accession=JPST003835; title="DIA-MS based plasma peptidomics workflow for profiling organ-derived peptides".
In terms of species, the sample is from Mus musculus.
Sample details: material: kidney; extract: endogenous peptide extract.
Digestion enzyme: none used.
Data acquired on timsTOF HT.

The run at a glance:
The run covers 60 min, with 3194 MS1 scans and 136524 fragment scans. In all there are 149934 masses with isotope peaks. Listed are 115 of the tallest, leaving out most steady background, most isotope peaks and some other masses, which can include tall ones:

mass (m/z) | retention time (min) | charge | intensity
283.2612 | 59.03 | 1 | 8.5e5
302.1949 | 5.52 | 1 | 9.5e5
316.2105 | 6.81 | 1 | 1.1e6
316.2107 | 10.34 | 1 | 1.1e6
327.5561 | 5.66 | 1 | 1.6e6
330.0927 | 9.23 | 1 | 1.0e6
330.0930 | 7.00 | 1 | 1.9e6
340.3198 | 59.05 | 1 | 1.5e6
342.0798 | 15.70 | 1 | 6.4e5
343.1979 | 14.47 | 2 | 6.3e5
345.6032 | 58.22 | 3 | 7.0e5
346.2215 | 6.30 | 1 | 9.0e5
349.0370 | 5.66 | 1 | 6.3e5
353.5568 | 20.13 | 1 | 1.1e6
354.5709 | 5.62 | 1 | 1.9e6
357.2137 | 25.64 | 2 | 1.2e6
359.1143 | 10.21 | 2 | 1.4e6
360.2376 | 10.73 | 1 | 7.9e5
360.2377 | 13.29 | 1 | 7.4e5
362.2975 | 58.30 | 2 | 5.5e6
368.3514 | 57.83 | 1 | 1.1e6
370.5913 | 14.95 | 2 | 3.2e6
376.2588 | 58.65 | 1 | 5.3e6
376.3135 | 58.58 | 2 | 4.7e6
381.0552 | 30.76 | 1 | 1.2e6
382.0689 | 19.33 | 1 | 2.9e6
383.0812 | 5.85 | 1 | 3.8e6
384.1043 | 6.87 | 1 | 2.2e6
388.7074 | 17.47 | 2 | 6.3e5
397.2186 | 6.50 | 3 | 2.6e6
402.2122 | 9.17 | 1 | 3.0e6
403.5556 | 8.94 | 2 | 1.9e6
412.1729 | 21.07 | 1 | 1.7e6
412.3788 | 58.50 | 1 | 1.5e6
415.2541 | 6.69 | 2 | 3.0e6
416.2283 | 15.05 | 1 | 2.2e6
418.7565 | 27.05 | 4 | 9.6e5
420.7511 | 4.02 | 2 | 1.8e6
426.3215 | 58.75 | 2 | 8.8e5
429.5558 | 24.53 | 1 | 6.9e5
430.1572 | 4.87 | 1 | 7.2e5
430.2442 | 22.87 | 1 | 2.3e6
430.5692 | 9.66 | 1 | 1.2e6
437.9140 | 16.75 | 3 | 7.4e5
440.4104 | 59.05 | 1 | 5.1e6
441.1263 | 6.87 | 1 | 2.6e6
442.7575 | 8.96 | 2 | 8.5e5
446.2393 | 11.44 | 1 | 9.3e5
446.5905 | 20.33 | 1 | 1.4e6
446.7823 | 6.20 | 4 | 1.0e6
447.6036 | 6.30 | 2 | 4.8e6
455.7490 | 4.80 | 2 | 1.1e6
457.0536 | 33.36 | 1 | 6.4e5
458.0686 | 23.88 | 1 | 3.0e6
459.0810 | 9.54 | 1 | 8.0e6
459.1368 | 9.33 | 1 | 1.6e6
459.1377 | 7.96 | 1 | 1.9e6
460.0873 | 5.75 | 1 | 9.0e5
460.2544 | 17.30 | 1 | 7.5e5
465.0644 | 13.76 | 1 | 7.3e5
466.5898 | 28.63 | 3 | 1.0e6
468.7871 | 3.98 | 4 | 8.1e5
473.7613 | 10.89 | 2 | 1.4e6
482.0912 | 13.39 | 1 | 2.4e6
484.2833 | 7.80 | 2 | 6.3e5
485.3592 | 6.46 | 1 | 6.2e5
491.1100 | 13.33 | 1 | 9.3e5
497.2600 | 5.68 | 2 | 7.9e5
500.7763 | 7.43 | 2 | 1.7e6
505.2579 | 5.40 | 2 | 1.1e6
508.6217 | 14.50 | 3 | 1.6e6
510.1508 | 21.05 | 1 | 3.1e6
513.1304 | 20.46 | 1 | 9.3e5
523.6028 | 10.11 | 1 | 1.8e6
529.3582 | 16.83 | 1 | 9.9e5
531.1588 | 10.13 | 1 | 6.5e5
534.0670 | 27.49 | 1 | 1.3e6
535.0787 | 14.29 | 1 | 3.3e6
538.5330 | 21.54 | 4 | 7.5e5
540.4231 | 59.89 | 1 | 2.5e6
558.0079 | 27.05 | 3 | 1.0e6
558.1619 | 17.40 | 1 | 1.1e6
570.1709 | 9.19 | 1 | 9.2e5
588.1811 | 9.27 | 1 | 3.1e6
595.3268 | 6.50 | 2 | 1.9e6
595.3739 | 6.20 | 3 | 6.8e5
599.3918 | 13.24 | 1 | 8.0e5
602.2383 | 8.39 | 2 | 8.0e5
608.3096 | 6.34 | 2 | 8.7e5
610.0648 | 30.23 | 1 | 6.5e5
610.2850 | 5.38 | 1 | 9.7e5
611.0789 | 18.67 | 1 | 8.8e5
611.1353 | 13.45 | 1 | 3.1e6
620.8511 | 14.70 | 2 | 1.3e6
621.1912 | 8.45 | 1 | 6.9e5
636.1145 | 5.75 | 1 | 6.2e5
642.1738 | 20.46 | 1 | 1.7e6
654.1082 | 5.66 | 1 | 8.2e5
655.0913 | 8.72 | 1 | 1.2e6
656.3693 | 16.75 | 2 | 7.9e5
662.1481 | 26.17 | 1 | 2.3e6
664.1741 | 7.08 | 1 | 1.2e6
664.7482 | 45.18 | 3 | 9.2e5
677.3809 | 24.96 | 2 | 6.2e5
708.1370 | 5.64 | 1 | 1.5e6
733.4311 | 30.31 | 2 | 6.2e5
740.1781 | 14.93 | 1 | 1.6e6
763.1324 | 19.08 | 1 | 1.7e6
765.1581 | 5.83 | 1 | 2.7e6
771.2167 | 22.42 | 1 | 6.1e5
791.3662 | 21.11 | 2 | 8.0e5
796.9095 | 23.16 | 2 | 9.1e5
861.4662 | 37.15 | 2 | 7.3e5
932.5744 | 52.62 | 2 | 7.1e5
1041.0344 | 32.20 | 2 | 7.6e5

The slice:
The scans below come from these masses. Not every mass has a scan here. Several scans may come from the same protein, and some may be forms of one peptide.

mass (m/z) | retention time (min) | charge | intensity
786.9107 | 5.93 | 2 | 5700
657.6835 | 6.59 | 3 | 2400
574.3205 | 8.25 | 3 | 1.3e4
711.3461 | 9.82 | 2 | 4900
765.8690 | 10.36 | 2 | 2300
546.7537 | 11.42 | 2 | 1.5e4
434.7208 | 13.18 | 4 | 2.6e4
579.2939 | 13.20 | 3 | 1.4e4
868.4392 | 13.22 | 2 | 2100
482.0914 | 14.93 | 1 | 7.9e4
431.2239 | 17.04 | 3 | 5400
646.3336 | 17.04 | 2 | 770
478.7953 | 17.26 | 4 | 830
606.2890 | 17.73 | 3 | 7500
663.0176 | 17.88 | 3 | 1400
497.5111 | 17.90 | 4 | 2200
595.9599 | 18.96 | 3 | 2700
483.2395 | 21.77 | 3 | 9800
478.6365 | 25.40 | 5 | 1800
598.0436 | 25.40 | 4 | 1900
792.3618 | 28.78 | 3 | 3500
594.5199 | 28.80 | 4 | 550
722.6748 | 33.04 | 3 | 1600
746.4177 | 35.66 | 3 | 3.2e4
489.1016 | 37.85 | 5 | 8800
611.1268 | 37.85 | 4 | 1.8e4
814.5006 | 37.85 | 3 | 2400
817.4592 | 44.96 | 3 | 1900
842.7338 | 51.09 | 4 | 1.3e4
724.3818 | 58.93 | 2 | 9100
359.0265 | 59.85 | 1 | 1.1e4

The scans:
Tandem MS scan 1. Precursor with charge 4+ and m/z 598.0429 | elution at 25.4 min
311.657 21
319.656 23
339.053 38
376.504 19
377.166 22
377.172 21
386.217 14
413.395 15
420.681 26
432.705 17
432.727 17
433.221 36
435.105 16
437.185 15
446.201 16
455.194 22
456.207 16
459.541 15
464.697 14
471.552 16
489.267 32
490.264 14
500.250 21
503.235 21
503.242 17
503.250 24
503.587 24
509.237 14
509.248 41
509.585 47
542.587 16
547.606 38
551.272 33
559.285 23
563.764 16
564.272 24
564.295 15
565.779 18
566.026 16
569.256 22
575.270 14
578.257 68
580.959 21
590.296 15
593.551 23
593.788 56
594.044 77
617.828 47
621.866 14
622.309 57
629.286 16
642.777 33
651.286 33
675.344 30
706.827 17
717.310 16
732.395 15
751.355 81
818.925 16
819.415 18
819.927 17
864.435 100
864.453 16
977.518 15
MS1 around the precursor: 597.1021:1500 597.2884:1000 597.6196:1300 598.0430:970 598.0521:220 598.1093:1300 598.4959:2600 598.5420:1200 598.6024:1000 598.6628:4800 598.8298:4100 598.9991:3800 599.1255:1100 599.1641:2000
Best hit: [Acetyl]-SQRHSDSSLDEKLLEYRFH
Est. probability: 99%
From: Rho guanine nucleotide exchange factor 16 (Arhgef16, Q3U5C8)
Fragment annotation:
y6: 864.435
y5: 751.355
parent-NH3++++ M+1: 594.044
b10++: 578.257
y4: 622.309
parent-NH3++++: 593.788
b13+++ M+1: 509.585
y9++: 617.828
b13+++: 509.248
b11++: 642.777
b4: 551.272
y7++: 489.267
y10++: 675.344
b7++: 420.681
b5++: 319.656
parent-H2O++++: 593.551
b10-H2O++: 569.256
b8-H2O++: 455.194
b6++: 377.166
y4++: 311.657
b12++: 706.827
y6++: 432.727
b12+++: 471.552
y13++: 818.925
y7: 977.518
a3: 386.217

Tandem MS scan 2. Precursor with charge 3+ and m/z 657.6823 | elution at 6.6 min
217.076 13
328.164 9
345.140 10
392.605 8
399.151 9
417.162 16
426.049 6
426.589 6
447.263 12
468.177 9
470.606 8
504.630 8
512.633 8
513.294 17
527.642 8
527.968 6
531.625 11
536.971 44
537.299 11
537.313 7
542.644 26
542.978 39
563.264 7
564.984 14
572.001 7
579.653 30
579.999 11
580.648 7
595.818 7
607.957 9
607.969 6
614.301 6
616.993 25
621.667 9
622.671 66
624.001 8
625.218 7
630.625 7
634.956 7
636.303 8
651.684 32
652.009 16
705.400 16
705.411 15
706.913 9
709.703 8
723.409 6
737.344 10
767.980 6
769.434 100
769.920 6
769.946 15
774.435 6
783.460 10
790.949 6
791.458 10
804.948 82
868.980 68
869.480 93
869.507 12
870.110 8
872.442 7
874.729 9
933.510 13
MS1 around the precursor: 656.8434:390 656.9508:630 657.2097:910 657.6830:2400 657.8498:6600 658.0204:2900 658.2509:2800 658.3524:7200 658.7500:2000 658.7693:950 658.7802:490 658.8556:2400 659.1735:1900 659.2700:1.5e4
Best hit: VKGNLRRTGQEVAQAQES
Est. probability: 90%
From: Protein FAM107B (Fam107b, Q3TGF2)
Fragment annotation:
b14++: 769.434
b16++ M+1: 869.480
b15++: 804.948
b16++: 868.980
parent-H2O+++: 651.684
y4-NH3: 417.162
b13++: 705.400
parent-NH3+++: 652.009
b17++: 933.510
y3-H2O: 345.140
internal QAQ: 328.164
y16++: 872.442

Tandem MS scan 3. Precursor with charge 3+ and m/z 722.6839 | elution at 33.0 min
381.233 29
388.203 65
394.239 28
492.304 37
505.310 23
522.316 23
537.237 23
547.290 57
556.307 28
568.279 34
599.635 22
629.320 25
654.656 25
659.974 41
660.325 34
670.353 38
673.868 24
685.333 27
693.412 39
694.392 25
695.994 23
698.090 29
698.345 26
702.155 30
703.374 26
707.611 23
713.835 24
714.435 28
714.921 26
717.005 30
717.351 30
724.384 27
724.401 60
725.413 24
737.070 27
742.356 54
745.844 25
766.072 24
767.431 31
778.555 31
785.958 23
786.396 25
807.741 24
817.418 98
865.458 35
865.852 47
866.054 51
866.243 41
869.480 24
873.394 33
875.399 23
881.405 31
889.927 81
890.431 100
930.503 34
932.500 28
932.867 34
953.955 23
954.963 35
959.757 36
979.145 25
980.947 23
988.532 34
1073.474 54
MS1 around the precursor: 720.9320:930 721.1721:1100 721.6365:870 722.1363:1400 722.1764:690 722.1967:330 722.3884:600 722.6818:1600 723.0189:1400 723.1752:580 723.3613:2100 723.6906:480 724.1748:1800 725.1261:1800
Best hit: KMGAPEAGMAEYLFDKHTLG
Est. probability: 90%
From: Ferritin heavy chain (Fth1, P09528)
Fragment annotation:
y16++ M+1: 890.431
y7: 817.418
y16++: 889.927
b4: 388.203
y9++: 547.290
b11: 1073.474
b8: 742.356
y6: 670.353
y8: 930.503
b9: 873.394
y16-NH3++: 881.405
parent-NH3+++: 717.005
b7: 685.333
b11++: 537.237
y18++: 953.955
b18-NH3++: 980.947

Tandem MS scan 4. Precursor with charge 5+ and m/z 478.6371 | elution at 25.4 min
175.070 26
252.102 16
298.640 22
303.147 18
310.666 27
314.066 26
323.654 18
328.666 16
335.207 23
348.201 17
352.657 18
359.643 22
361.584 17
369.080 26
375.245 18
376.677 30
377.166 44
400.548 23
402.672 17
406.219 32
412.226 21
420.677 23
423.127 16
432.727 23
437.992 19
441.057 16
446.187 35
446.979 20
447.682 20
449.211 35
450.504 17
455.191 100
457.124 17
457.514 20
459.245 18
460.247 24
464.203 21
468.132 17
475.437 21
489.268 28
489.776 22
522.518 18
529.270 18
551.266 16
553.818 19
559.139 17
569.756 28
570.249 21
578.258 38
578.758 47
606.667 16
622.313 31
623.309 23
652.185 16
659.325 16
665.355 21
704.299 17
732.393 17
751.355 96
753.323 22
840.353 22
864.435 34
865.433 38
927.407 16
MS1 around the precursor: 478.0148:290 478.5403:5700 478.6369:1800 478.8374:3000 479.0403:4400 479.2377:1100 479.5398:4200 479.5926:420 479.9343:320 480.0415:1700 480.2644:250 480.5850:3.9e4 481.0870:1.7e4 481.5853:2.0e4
Same neutral mass as scan 1, at another charge and at about the same time. Recurring here: that scan's b6++, b7++, b10++, y4, y5, y6, y6++ and y7++.
Best hit: [Acetyl]-SQRHSDSSLDEKLLEYRFH
Est. probability: 99%
From: Rho guanine nucleotide exchange factor 16 (Arhgef16, Q3U5C8)
Fragment annotation:
b8-H2O++: 455.191
y5: 751.355
b10++ M+1: 578.758
b6++: 377.166
b10++: 578.258
y6 M+1: 865.433
y6: 864.435
y4: 622.313
y7++: 489.268
b7++: 420.677
y6++: 432.727
b7: 840.353
b6: 753.323
b8++: 464.203
y9+++: 412.226
y3: 459.245
y2: 303.147
b4: 551.266
y16+++: 659.325
b8: 927.407

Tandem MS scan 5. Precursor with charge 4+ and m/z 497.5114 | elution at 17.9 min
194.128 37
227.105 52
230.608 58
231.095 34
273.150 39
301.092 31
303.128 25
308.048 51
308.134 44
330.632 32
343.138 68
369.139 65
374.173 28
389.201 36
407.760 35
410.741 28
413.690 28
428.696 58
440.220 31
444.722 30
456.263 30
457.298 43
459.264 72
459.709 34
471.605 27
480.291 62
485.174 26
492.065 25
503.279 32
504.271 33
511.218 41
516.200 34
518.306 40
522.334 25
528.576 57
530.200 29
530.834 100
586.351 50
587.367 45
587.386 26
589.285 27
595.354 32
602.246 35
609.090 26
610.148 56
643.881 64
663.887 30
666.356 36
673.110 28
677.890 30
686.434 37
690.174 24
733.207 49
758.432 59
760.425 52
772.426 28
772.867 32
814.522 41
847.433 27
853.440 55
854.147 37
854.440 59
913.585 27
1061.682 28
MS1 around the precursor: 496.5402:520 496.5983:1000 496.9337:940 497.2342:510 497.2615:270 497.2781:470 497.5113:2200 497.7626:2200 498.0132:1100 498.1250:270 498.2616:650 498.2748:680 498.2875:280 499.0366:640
Best hit: EEQENAPEFVKVKGNLR
Est. probability: 99%
From: Protein FAM107B (Fam107b, Q3TGF2)
Fragment annotation:
y9++: 530.834
y4: 459.264
b3-H2O: 369.139
y11++: 643.881
y10-H2O++: 586.351
y5: 587.367
y8++: 457.298
y7: 814.522
y6: 686.434
y7++: 407.760
b4: 516.200
a2: 231.095
y10++: 595.354
internal PEF: 374.173
y8: 913.585

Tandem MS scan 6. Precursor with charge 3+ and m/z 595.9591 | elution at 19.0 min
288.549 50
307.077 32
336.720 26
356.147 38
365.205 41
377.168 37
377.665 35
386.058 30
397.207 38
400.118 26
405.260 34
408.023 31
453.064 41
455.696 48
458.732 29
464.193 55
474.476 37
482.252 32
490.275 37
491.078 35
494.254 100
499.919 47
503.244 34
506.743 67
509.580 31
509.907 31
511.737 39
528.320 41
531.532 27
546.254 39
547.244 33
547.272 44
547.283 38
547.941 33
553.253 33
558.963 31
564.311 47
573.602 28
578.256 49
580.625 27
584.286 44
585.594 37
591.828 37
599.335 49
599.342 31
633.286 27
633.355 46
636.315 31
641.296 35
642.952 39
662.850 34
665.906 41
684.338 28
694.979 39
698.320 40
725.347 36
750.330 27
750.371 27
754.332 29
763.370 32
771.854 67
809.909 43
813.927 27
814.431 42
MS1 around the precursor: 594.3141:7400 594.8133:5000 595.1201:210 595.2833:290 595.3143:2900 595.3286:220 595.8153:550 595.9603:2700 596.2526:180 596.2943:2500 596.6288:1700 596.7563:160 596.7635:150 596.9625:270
Compared with scan 4, the neutral mass is about 603.29 Da lighter. Shared peaks include that scan's b6++, b8++ and b10++.
Best hit: [Acetyl]-SQRHSDSSLDEKLLE
Est. probability: 90%
From: Rho guanine nucleotide exchange factor 16 (Arhgef16, Q3U5C8)
Fragment annotation:
b8++: 464.193
b10++: 578.256
b12-NH3++: 698.320
b9-H2O++: 511.737
b6++: 377.168
b13++: 763.370

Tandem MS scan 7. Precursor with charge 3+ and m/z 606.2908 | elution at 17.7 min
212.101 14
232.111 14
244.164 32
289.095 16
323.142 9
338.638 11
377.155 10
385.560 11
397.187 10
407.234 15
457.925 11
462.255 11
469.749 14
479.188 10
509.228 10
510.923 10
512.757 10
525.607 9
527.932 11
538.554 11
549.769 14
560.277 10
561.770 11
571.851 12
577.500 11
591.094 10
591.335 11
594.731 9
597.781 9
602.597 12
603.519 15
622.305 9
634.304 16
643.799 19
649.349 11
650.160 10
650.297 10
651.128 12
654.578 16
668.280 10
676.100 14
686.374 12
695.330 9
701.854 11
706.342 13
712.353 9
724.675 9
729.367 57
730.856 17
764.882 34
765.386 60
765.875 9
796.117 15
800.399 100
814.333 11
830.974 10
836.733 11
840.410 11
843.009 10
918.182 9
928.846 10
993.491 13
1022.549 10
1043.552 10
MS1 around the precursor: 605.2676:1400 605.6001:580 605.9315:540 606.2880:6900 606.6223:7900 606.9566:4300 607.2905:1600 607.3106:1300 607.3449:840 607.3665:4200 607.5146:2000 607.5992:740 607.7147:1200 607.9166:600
Best hit: unidentified

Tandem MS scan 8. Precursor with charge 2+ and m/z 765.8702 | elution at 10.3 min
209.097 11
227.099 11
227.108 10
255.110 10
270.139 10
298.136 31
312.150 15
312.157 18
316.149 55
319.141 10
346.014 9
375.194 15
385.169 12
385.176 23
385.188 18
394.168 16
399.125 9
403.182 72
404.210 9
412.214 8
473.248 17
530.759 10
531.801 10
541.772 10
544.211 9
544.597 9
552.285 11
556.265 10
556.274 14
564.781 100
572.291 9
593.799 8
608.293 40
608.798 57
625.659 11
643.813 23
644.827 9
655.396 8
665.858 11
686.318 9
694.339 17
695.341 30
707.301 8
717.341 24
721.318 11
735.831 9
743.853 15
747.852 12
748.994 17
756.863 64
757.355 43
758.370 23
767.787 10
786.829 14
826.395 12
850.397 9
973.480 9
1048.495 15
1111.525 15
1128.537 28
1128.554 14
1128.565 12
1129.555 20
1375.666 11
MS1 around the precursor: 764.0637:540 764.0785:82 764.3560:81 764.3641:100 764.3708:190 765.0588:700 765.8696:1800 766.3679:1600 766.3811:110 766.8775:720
Best hit: [Acetyl]-TTASPSQVRQNYH
Est. probability: 99%
From: Ferritin heavy chain (Fth1, P09528)
Fragment annotation:
y9++: 564.781
b4: 403.182
parent-H2O++: 756.863
y10++ M+1: 608.798
b3: 316.149
parent-NH3++: 757.355
y10++: 608.293
b3-H2O: 298.136
y5: 717.341
y11++: 643.813
y12++: 694.339
y9-NH3: 1111.525
y9: 1128.554
b4-H2O: 385.169
b12: 1375.666
b2-H2O: 227.099
y2: 319.141
y9-NH3++: 556.265
y4-NH3: 544.211

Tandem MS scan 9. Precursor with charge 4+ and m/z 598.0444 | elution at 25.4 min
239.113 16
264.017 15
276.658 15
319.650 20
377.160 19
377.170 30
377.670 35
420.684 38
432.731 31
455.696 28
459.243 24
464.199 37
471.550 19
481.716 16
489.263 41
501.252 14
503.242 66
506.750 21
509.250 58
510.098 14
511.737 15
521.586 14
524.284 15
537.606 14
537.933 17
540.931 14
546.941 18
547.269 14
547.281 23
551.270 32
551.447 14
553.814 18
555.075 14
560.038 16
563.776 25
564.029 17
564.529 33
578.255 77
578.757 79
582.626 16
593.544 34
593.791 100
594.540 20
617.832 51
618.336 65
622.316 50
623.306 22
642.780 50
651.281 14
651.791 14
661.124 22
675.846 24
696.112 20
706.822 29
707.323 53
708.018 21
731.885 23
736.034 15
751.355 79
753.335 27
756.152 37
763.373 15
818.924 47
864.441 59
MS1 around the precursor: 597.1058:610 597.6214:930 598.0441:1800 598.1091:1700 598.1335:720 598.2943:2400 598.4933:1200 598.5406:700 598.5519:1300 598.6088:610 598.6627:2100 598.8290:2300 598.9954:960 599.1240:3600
The same neutral mass as scan 4, at another charge and at about the same time. The peaks in common include scan 4's b7++, b8++, b10++, y3, y4, y5, y6 and y7++.
Best hit: [Acetyl]-SQRHSDSSLDEKLLEYRFH
Est. probability: 99%
From: Rho guanine nucleotide exchange factor 16 (Arhgef16, Q3U5C8)
Fragment annotation:
parent-NH3++++: 593.791
y5: 751.355
b10++ M+1: 578.757
b10++: 578.255
y9++ M+1: 618.336
y6: 864.441
b13+++: 509.250
y9++: 617.832
b11++: 642.780
y4: 622.316
y13++: 818.924
y7++: 489.263
b7++: 420.684
b8++: 464.199
parent-H2O++++: 593.544
b4: 551.270
b6++: 377.170
b12++: 706.822
b6: 753.335
y3: 459.243
b14+++ M+1: 547.281
y11++: 731.885
b5++: 319.650
b12+++: 471.550
b14+++: 546.941
b13++: 763.373
b9-H2O++: 511.737

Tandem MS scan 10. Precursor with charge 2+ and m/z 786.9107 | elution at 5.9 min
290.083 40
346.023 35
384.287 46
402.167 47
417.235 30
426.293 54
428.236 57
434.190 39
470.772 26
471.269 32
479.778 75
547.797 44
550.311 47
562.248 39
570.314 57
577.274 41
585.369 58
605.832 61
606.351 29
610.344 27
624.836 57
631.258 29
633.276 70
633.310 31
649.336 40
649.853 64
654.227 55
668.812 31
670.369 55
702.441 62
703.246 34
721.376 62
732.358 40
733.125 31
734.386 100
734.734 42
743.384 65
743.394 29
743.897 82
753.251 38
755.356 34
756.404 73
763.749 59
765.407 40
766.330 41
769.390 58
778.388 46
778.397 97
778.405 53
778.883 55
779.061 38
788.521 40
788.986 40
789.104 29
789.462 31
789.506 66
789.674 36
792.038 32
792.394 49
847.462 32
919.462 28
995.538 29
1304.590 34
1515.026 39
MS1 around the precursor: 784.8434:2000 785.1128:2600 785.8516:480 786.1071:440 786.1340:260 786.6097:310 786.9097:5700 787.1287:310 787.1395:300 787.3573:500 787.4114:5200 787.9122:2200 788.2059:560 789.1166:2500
Compared with scan 2, the neutral mass is about 398.22 Da lighter. Shifted by that mass, divided by the ion's charge: scan 2's b14++ to 570.314 (b10++ here), b15++ to 605.832 (b11++ here), b17++ to 734.386 (b13++ here).
Best hit: LRRTGQEVAQAQES
Est. probability: 95%
From: Protein FAM107B (Fam107b, Q3TGF2)
Fragment annotation:
b13++: 734.386
parent-NH3++: 778.397
y6: 633.276
b11++: 605.832
b10++: 570.314
b3: 426.293
y7: 732.358
y4: 434.190
y5: 562.248
b8++: 470.772

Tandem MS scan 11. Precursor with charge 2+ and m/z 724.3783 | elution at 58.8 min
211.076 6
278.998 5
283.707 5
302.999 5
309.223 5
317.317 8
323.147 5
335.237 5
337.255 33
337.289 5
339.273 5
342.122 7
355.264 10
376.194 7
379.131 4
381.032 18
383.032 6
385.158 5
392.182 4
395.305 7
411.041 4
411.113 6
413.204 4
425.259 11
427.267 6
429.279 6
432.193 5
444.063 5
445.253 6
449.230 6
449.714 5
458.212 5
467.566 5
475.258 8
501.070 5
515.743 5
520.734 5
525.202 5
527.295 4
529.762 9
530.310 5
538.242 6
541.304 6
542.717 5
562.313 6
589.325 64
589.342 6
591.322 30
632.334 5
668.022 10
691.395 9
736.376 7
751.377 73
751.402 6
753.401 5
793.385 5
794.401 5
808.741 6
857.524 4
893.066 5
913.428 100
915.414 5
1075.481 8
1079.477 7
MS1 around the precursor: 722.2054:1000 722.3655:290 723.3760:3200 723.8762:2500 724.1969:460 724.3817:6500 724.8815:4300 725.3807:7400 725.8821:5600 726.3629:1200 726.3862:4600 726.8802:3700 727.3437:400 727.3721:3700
Best hit: no confident match

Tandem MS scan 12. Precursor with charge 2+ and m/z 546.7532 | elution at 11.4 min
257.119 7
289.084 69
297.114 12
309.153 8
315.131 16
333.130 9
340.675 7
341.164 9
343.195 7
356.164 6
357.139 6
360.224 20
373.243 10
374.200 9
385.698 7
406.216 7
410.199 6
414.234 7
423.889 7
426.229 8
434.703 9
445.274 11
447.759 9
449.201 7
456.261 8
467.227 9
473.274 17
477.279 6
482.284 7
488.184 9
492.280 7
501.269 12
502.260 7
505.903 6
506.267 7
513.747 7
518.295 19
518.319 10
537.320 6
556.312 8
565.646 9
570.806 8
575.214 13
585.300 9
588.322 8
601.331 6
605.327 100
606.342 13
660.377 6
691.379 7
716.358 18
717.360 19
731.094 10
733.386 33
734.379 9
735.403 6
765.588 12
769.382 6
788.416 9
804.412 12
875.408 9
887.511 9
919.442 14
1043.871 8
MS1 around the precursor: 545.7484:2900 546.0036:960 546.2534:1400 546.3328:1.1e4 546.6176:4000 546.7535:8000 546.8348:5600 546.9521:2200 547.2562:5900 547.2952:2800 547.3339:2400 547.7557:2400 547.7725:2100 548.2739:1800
Best hit: [Acetyl]-MDAQSSAKVN
Est. probability: 99%
From: Choline-phosphate cytidylyltransferase A (Pcyt1a, P49586)
Fragment annotation:
y6: 605.327
b2: 289.084
y7: 733.386
y3: 360.224
y5: 518.295
y7-NH3: 716.358
internal DAQ: 315.131
y9: 919.442
b5: 575.214
y5-NH3: 501.269
y8: 804.412
b4: 488.184
y4-NH3: 414.234
y3-NH3: 343.195

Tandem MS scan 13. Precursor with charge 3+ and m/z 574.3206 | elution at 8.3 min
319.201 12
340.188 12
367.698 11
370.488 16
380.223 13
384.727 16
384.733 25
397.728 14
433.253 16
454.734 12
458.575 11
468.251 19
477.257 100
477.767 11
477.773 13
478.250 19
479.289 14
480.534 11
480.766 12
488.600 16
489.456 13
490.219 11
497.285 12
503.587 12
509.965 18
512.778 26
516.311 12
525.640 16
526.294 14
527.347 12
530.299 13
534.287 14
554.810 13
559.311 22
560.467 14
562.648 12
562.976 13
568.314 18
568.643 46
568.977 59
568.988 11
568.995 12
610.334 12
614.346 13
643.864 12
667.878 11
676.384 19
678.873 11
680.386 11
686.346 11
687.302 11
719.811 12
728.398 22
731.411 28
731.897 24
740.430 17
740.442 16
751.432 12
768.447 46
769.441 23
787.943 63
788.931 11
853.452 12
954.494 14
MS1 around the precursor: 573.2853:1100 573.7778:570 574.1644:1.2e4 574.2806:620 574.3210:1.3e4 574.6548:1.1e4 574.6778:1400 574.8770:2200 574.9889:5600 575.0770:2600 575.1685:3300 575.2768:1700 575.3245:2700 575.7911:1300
Best hit: NQKRGLAPQNKPELQ
Est. probability: 99%
From: Protein FAM107B (Fam107b, Q3TGF2)
Fragment annotation:
y8++: 477.257
b14++: 787.943
parent-NH3+++ M+1: 568.977
parent-NH3+++: 568.643
b7: 768.447
b13++: 731.411
y9++: 512.778
y6: 728.398
y4-H2O: 468.251
parent-H2O+++: 568.314
b7++: 384.727
b8++: 433.253
y5: 614.346
b7-NH3: 751.432
internal PEL: 340.188
b9++: 497.285
b6-NH3: 680.386

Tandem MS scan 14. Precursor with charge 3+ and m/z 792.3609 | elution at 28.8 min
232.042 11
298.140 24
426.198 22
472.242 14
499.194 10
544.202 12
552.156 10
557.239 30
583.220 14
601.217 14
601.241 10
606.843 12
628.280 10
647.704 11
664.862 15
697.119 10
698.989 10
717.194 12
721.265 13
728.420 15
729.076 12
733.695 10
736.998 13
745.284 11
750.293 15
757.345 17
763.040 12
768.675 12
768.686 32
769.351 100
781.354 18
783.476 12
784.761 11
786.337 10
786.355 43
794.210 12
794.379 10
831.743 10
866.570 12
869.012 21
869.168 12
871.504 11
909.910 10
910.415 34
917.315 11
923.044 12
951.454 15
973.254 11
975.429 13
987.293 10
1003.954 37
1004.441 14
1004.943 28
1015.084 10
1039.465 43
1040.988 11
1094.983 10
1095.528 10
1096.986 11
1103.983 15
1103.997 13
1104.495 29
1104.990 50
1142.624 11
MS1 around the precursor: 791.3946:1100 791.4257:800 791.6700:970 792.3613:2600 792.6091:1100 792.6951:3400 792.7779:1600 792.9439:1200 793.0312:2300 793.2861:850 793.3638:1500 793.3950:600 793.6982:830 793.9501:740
Best hit: APEAGMAEYLFDKHTLGHGDES
Est. probability: 90%
From: Ferritin heavy chain (Fth1, P09528)
Fragment annotation:
y20++ M+2: 1104.990
y19++: 1039.465
parent-H2O+++: 786.355
y18++: 1003.954
b6: 557.239
y20++ M+1: 1104.495
b3: 298.140
b5: 426.198
y20++: 1103.983
y6-H2O: 583.220
y6: 601.217
y17++: 975.429
y21+++: 768.675
y5: 544.202
y20-H2O++: 1094.983
y16++: 909.910
b7: 628.280

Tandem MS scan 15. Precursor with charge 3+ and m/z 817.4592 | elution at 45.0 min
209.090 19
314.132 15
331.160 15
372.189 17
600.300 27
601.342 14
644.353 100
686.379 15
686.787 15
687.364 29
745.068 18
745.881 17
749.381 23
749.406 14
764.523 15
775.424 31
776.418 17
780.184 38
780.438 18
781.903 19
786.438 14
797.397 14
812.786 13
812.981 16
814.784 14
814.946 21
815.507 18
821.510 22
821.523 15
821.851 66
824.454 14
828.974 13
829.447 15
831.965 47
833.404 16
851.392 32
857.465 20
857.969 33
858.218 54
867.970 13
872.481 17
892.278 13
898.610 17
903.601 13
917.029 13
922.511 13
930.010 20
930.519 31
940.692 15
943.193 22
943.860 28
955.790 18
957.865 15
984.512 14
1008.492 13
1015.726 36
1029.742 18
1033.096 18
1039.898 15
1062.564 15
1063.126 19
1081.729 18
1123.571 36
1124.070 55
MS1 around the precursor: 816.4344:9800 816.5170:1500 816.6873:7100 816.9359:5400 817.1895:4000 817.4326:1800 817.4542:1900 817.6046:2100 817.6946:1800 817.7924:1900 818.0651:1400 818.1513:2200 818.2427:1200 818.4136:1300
Best hit: unknown

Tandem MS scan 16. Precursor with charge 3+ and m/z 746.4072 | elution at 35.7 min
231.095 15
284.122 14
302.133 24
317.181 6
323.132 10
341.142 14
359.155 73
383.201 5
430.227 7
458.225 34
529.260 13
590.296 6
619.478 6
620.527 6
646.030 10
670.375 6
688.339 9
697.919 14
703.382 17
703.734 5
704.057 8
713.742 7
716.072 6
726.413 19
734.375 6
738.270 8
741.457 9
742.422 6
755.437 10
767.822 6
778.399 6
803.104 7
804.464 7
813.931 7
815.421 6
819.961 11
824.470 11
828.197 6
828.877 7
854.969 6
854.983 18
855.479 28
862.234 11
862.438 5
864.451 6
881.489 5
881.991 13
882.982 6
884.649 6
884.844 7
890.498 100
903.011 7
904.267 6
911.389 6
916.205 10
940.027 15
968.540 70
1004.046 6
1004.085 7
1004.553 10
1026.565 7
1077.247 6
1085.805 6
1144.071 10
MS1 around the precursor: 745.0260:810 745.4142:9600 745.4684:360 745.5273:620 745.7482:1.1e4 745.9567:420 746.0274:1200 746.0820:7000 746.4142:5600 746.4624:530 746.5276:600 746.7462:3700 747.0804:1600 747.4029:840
Best hit: [Acetyl]-STAGVAAQDIRVPLKTGFLHN
Est. probability: 99%
From: ERBB receptor feedback inhibitor 1 (Errfi1, Q99JZ7)
Fragment annotation:
y16++: 890.498
b4: 359.155
y18++: 968.540
b5: 458.225
y15++ M+1: 855.479
b3: 302.133
y15++: 854.983
y17++: 940.027
b2: 231.095
b3-H2O: 284.122
b4-H2O: 341.142
y12++: 697.919
b6: 529.260
y16-NH3++: 881.991
y18+++: 646.030
y13++: 755.437
y19++ M+1: 1004.553
y6: 688.339
a5: 430.227
y9: 1026.565
y19++: 1004.046
y16-H2O++: 881.489
y3: 383.201

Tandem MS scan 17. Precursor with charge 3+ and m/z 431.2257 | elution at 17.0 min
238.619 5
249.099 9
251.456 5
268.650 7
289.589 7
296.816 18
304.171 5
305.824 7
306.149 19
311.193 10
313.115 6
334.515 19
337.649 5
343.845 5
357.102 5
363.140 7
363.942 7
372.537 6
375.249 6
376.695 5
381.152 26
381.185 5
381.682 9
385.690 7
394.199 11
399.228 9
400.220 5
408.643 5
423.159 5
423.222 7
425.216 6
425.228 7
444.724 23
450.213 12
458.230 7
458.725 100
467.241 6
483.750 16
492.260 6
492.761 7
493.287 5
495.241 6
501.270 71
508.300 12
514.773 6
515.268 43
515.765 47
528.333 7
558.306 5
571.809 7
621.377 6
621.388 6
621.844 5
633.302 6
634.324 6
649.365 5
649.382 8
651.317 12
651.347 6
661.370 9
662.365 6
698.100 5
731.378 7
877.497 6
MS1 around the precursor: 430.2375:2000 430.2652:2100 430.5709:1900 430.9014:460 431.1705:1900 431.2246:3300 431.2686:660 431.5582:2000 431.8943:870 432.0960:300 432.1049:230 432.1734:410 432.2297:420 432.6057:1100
Best hit: HQDLHRELLM
Est. probability: 95%
From: Protein FAM107B (Fam107b, Q3TGF2)
Fragment annotation:
b7++: 458.725
b8++ M+1: 515.765
b8++: 515.268
b3: 381.152
b7-NH3++: 450.213
b6++: 394.199
y5: 661.370
b2-NH3: 249.099
b9++: 571.809
b6-NH3++: 385.690
b3-H2O: 363.140
parent-H2O+++: 425.216
b4-H2O++: 238.619

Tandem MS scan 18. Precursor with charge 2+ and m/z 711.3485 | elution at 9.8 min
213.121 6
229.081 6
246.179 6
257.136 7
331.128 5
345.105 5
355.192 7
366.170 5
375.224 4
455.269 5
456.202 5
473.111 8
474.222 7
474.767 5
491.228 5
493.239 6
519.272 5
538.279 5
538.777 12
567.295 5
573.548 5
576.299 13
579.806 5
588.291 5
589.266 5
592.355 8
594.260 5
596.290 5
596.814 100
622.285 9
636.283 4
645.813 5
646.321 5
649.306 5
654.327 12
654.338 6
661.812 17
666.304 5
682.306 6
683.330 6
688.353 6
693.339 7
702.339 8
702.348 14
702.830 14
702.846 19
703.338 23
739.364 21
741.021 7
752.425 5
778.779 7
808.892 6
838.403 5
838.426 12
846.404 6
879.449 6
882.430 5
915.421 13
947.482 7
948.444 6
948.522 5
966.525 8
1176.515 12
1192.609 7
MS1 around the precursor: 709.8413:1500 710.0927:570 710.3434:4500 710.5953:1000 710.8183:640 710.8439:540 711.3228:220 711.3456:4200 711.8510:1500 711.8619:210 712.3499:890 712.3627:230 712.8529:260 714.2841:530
Best hit: NDPEKVYGSGEKV
Est. probability: 99%
From: Thioredoxin-interacting protein (Txnip, Q8BG60)
Fragment annotation:
y11++: 596.814
parent-NH3++ M+1: 703.338
y7: 739.364
parent-H2O++ M+1: 702.846
parent-H2O++: 702.348
parent-NH3++: 702.830
y6: 576.299
y12++: 654.327
y8: 838.426
b11: 1176.515
y9: 966.525
y11: 1192.609
y2: 246.179
b7: 846.404
b6: 683.330
b6-NH3: 666.304
y9-H2O++: 474.767
y12-NH3++: 645.813
y11-NH3++: 588.291
y5: 519.272
y9-H2O: 948.522
y3: 375.224

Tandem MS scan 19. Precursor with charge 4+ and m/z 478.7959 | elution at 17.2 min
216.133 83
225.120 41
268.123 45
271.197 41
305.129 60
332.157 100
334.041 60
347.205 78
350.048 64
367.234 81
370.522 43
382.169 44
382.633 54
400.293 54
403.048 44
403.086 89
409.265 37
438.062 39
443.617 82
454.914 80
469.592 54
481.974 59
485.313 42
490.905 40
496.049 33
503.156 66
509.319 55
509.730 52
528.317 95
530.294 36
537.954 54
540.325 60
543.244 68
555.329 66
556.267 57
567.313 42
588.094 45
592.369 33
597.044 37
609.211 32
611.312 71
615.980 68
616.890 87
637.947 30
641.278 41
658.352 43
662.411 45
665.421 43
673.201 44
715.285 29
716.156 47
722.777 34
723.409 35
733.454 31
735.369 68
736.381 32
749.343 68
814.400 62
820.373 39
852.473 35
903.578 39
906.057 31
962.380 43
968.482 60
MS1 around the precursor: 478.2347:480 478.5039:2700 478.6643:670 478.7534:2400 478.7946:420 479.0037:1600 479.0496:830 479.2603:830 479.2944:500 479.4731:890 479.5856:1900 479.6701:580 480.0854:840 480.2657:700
Best hit: no confident match

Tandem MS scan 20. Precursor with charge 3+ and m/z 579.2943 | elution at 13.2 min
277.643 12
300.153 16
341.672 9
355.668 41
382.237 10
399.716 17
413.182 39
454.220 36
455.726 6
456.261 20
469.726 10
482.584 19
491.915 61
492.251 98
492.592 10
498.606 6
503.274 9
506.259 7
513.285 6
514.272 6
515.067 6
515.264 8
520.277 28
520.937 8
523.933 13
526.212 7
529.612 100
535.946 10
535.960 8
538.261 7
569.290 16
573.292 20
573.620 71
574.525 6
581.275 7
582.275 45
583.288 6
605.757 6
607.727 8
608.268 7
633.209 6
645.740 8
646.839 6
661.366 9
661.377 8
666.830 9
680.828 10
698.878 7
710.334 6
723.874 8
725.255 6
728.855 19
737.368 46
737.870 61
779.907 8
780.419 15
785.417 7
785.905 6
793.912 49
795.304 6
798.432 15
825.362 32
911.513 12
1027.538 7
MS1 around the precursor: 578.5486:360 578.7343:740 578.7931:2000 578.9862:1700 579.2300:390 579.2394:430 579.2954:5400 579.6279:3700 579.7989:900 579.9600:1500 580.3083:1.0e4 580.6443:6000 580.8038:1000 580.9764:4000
Against scan 17, the neutral mass is about 444.21 Da heavier. The peaks in common include that scan's y5. Shifted by that mass, divided by the ion's charge: that scan's b3 to 825.362 (b7 here), b7++ to 680.828 (b11++ here), b8++ to 737.368 (b12++ here), b9++ to 793.912 (b13++ here).
Best hit: SSRNHQDLHRELLM
Est. probability: 99%
From: Protein FAM107B (Fam107b, Q3TGF2)
Fragment annotation:
parent-NH3+++: 573.620
b12++ M+1: 737.870
b13++: 793.912
b12++: 737.368
b5: 582.275
b6++: 355.668
b7++: 413.182
b7: 825.362
parent-H2O+++: 573.292
y7++: 456.261
b12-NH3++: 728.855
y6++: 399.716
y9-NH3++: 569.290
y6: 798.432
y6-H2O: 780.419
y7: 911.513
b8++: 469.726
b11++: 680.828
y5: 661.366
b9++: 538.261
b6: 710.334

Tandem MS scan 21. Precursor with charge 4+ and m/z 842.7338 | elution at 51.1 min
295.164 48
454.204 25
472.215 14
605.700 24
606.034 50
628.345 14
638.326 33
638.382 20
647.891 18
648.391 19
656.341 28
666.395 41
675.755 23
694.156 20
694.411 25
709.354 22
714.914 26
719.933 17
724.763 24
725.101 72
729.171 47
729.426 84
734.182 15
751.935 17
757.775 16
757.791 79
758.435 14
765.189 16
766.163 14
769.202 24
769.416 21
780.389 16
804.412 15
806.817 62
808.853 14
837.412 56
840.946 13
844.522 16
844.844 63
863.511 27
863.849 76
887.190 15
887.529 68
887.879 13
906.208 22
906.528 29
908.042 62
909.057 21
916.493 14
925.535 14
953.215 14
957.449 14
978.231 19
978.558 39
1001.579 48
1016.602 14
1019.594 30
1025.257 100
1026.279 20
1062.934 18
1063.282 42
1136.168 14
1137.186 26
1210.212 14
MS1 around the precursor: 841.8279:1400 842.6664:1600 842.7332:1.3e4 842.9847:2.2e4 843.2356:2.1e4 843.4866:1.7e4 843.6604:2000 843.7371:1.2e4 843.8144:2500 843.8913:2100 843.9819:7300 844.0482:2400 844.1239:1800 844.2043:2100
Best hit: unassigned

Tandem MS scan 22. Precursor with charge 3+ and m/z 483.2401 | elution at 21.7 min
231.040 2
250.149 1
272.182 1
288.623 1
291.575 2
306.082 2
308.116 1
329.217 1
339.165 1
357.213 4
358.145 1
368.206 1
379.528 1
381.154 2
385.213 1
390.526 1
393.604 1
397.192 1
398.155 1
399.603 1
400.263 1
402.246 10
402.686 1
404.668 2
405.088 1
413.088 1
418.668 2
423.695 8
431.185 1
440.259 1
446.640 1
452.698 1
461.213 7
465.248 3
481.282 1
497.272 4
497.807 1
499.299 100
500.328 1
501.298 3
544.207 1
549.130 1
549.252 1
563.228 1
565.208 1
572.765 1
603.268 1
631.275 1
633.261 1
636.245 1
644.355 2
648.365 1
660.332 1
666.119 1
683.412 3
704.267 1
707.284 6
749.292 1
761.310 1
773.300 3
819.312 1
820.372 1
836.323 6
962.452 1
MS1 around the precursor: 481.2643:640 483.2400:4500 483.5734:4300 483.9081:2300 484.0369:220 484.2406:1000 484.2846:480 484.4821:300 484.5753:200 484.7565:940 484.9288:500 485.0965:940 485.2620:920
Best hit: unknown

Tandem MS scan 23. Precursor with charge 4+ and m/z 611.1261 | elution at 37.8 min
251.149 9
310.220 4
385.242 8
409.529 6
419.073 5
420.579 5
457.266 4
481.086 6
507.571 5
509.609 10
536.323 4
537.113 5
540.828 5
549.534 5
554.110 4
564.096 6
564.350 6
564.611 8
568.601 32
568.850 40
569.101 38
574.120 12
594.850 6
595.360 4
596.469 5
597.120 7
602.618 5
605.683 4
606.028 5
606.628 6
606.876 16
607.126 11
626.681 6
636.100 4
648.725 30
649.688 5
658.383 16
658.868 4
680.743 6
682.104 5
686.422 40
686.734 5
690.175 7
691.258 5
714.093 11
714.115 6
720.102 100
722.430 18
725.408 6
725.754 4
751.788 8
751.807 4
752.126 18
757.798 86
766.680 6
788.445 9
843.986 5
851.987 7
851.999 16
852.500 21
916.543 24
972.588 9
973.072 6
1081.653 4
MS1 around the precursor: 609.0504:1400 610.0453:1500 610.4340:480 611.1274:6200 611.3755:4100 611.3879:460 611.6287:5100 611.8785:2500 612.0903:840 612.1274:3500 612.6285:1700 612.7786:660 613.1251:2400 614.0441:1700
Best hit: GLLTILKKMKQKERELRLLM
Est. probability: 90%
From: ADP-ribosylation factor-like protein 2 (Arl2, Q9D0J4)
Fragment annotation:
y17+++: 720.102
y18+++: 757.798
y16+++: 686.422
y18++++ M+1: 568.850
y18++++ M+2: 569.101
y18++++: 568.601
y15+++: 648.725
y13++ M+1: 852.500
y11++: 722.430
y13++: 851.999
y10++: 658.383
parent-NH3++++: 606.876
parent-NH3++++ M+1: 607.126
y15++: 972.588
b4: 385.242
parent-H2O++++: 606.628
b18-NH3++: 1081.653
y7-NH3++: 457.266

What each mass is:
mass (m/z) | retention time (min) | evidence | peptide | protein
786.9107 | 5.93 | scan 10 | LRRTGQEVAQAQES | Fam107b
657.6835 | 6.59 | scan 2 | VKGNLRRTGQEVAQAQES | Fam107b
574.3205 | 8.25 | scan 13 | NQKRGLAPQNKPELQ | Fam107b
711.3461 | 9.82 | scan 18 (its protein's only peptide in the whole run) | NDPEKVYGSGEKV | Txnip (rests on one peptide)
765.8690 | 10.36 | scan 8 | [Acetyl]-TTASPSQVRQNYH | Fth1
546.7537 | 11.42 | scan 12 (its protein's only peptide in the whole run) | [Acetyl]-MDAQSSAKVN | Pcyt1a (rests on one peptide)
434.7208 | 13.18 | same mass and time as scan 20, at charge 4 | SSRNHQDLHRELLM | Fam107b
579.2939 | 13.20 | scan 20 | SSRNHQDLHRELLM | Fam107b
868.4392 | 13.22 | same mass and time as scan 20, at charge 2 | SSRNHQDLHRELLM | Fam107b
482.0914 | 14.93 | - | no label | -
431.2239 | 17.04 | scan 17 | HQDLHRELLM | Fam107b
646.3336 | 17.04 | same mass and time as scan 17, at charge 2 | HQDLHRELLM | Fam107b
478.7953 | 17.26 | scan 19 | no label | -
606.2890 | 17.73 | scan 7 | no label | -
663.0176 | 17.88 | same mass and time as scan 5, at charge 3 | EEQENAPEFVKVKGNLR | Fam107b
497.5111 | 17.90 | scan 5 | EEQENAPEFVKVKGNLR | Fam107b
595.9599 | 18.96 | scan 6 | [Acetyl]-SQRHSDSSLDEKLLE | Arhgef16
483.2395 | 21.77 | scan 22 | no label | -
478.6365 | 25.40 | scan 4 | [Acetyl]-SQRHSDSSLDEKLLEYRFH | Arhgef16
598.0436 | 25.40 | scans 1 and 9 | [Acetyl]-SQRHSDSSLDEKLLEYRFH | Arhgef16
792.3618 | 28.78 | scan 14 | APEAGMAEYLFDKHTLGHGDES | Fth1
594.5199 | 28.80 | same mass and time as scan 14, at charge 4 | APEAGMAEYLFDKHTLGHGDES | Fth1
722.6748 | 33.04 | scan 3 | KMGAPEAGMAEYLFDKHTLG | Fth1
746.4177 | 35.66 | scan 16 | [Acetyl]-STAGVAAQDIRVPLKTGFLHN | Errfi1
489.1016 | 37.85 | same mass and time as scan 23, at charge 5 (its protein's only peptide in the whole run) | GLLTILKKMKQKERELRLLM | Arl2 (rests on one peptide)
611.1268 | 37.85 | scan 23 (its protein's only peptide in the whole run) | GLLTILKKMKQKERELRLLM | Arl2 (rests on one peptide)
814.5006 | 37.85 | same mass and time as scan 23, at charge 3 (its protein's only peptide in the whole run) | GLLTILKKMKQKERELRLLM | Arl2 (rests on one peptide)
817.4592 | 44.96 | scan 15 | no label | -
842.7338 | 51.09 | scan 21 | no label | -
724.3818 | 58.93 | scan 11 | no label | -
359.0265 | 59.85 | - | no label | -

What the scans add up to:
- Scans 1, 4, 6 and 9: 2 peptides of Rho guanine nucleotide exchange factor 16 (Arhgef16, Q3U5C8). These scans cover residues 2-20 of its 713 residues.
- Scans 2, 5, 10, 13, 17 and 20: 6 peptides of Protein FAM107B (Fam107b, Q3TGF2). These scans cover residues 26-54 and 103-131 of its 131 residues.
- Scans 3, 8 and 14: 3 peptides of Ferritin heavy chain (Fth1, P09528). These scans cover residues 2-14 and 158-182 of its 182 residues.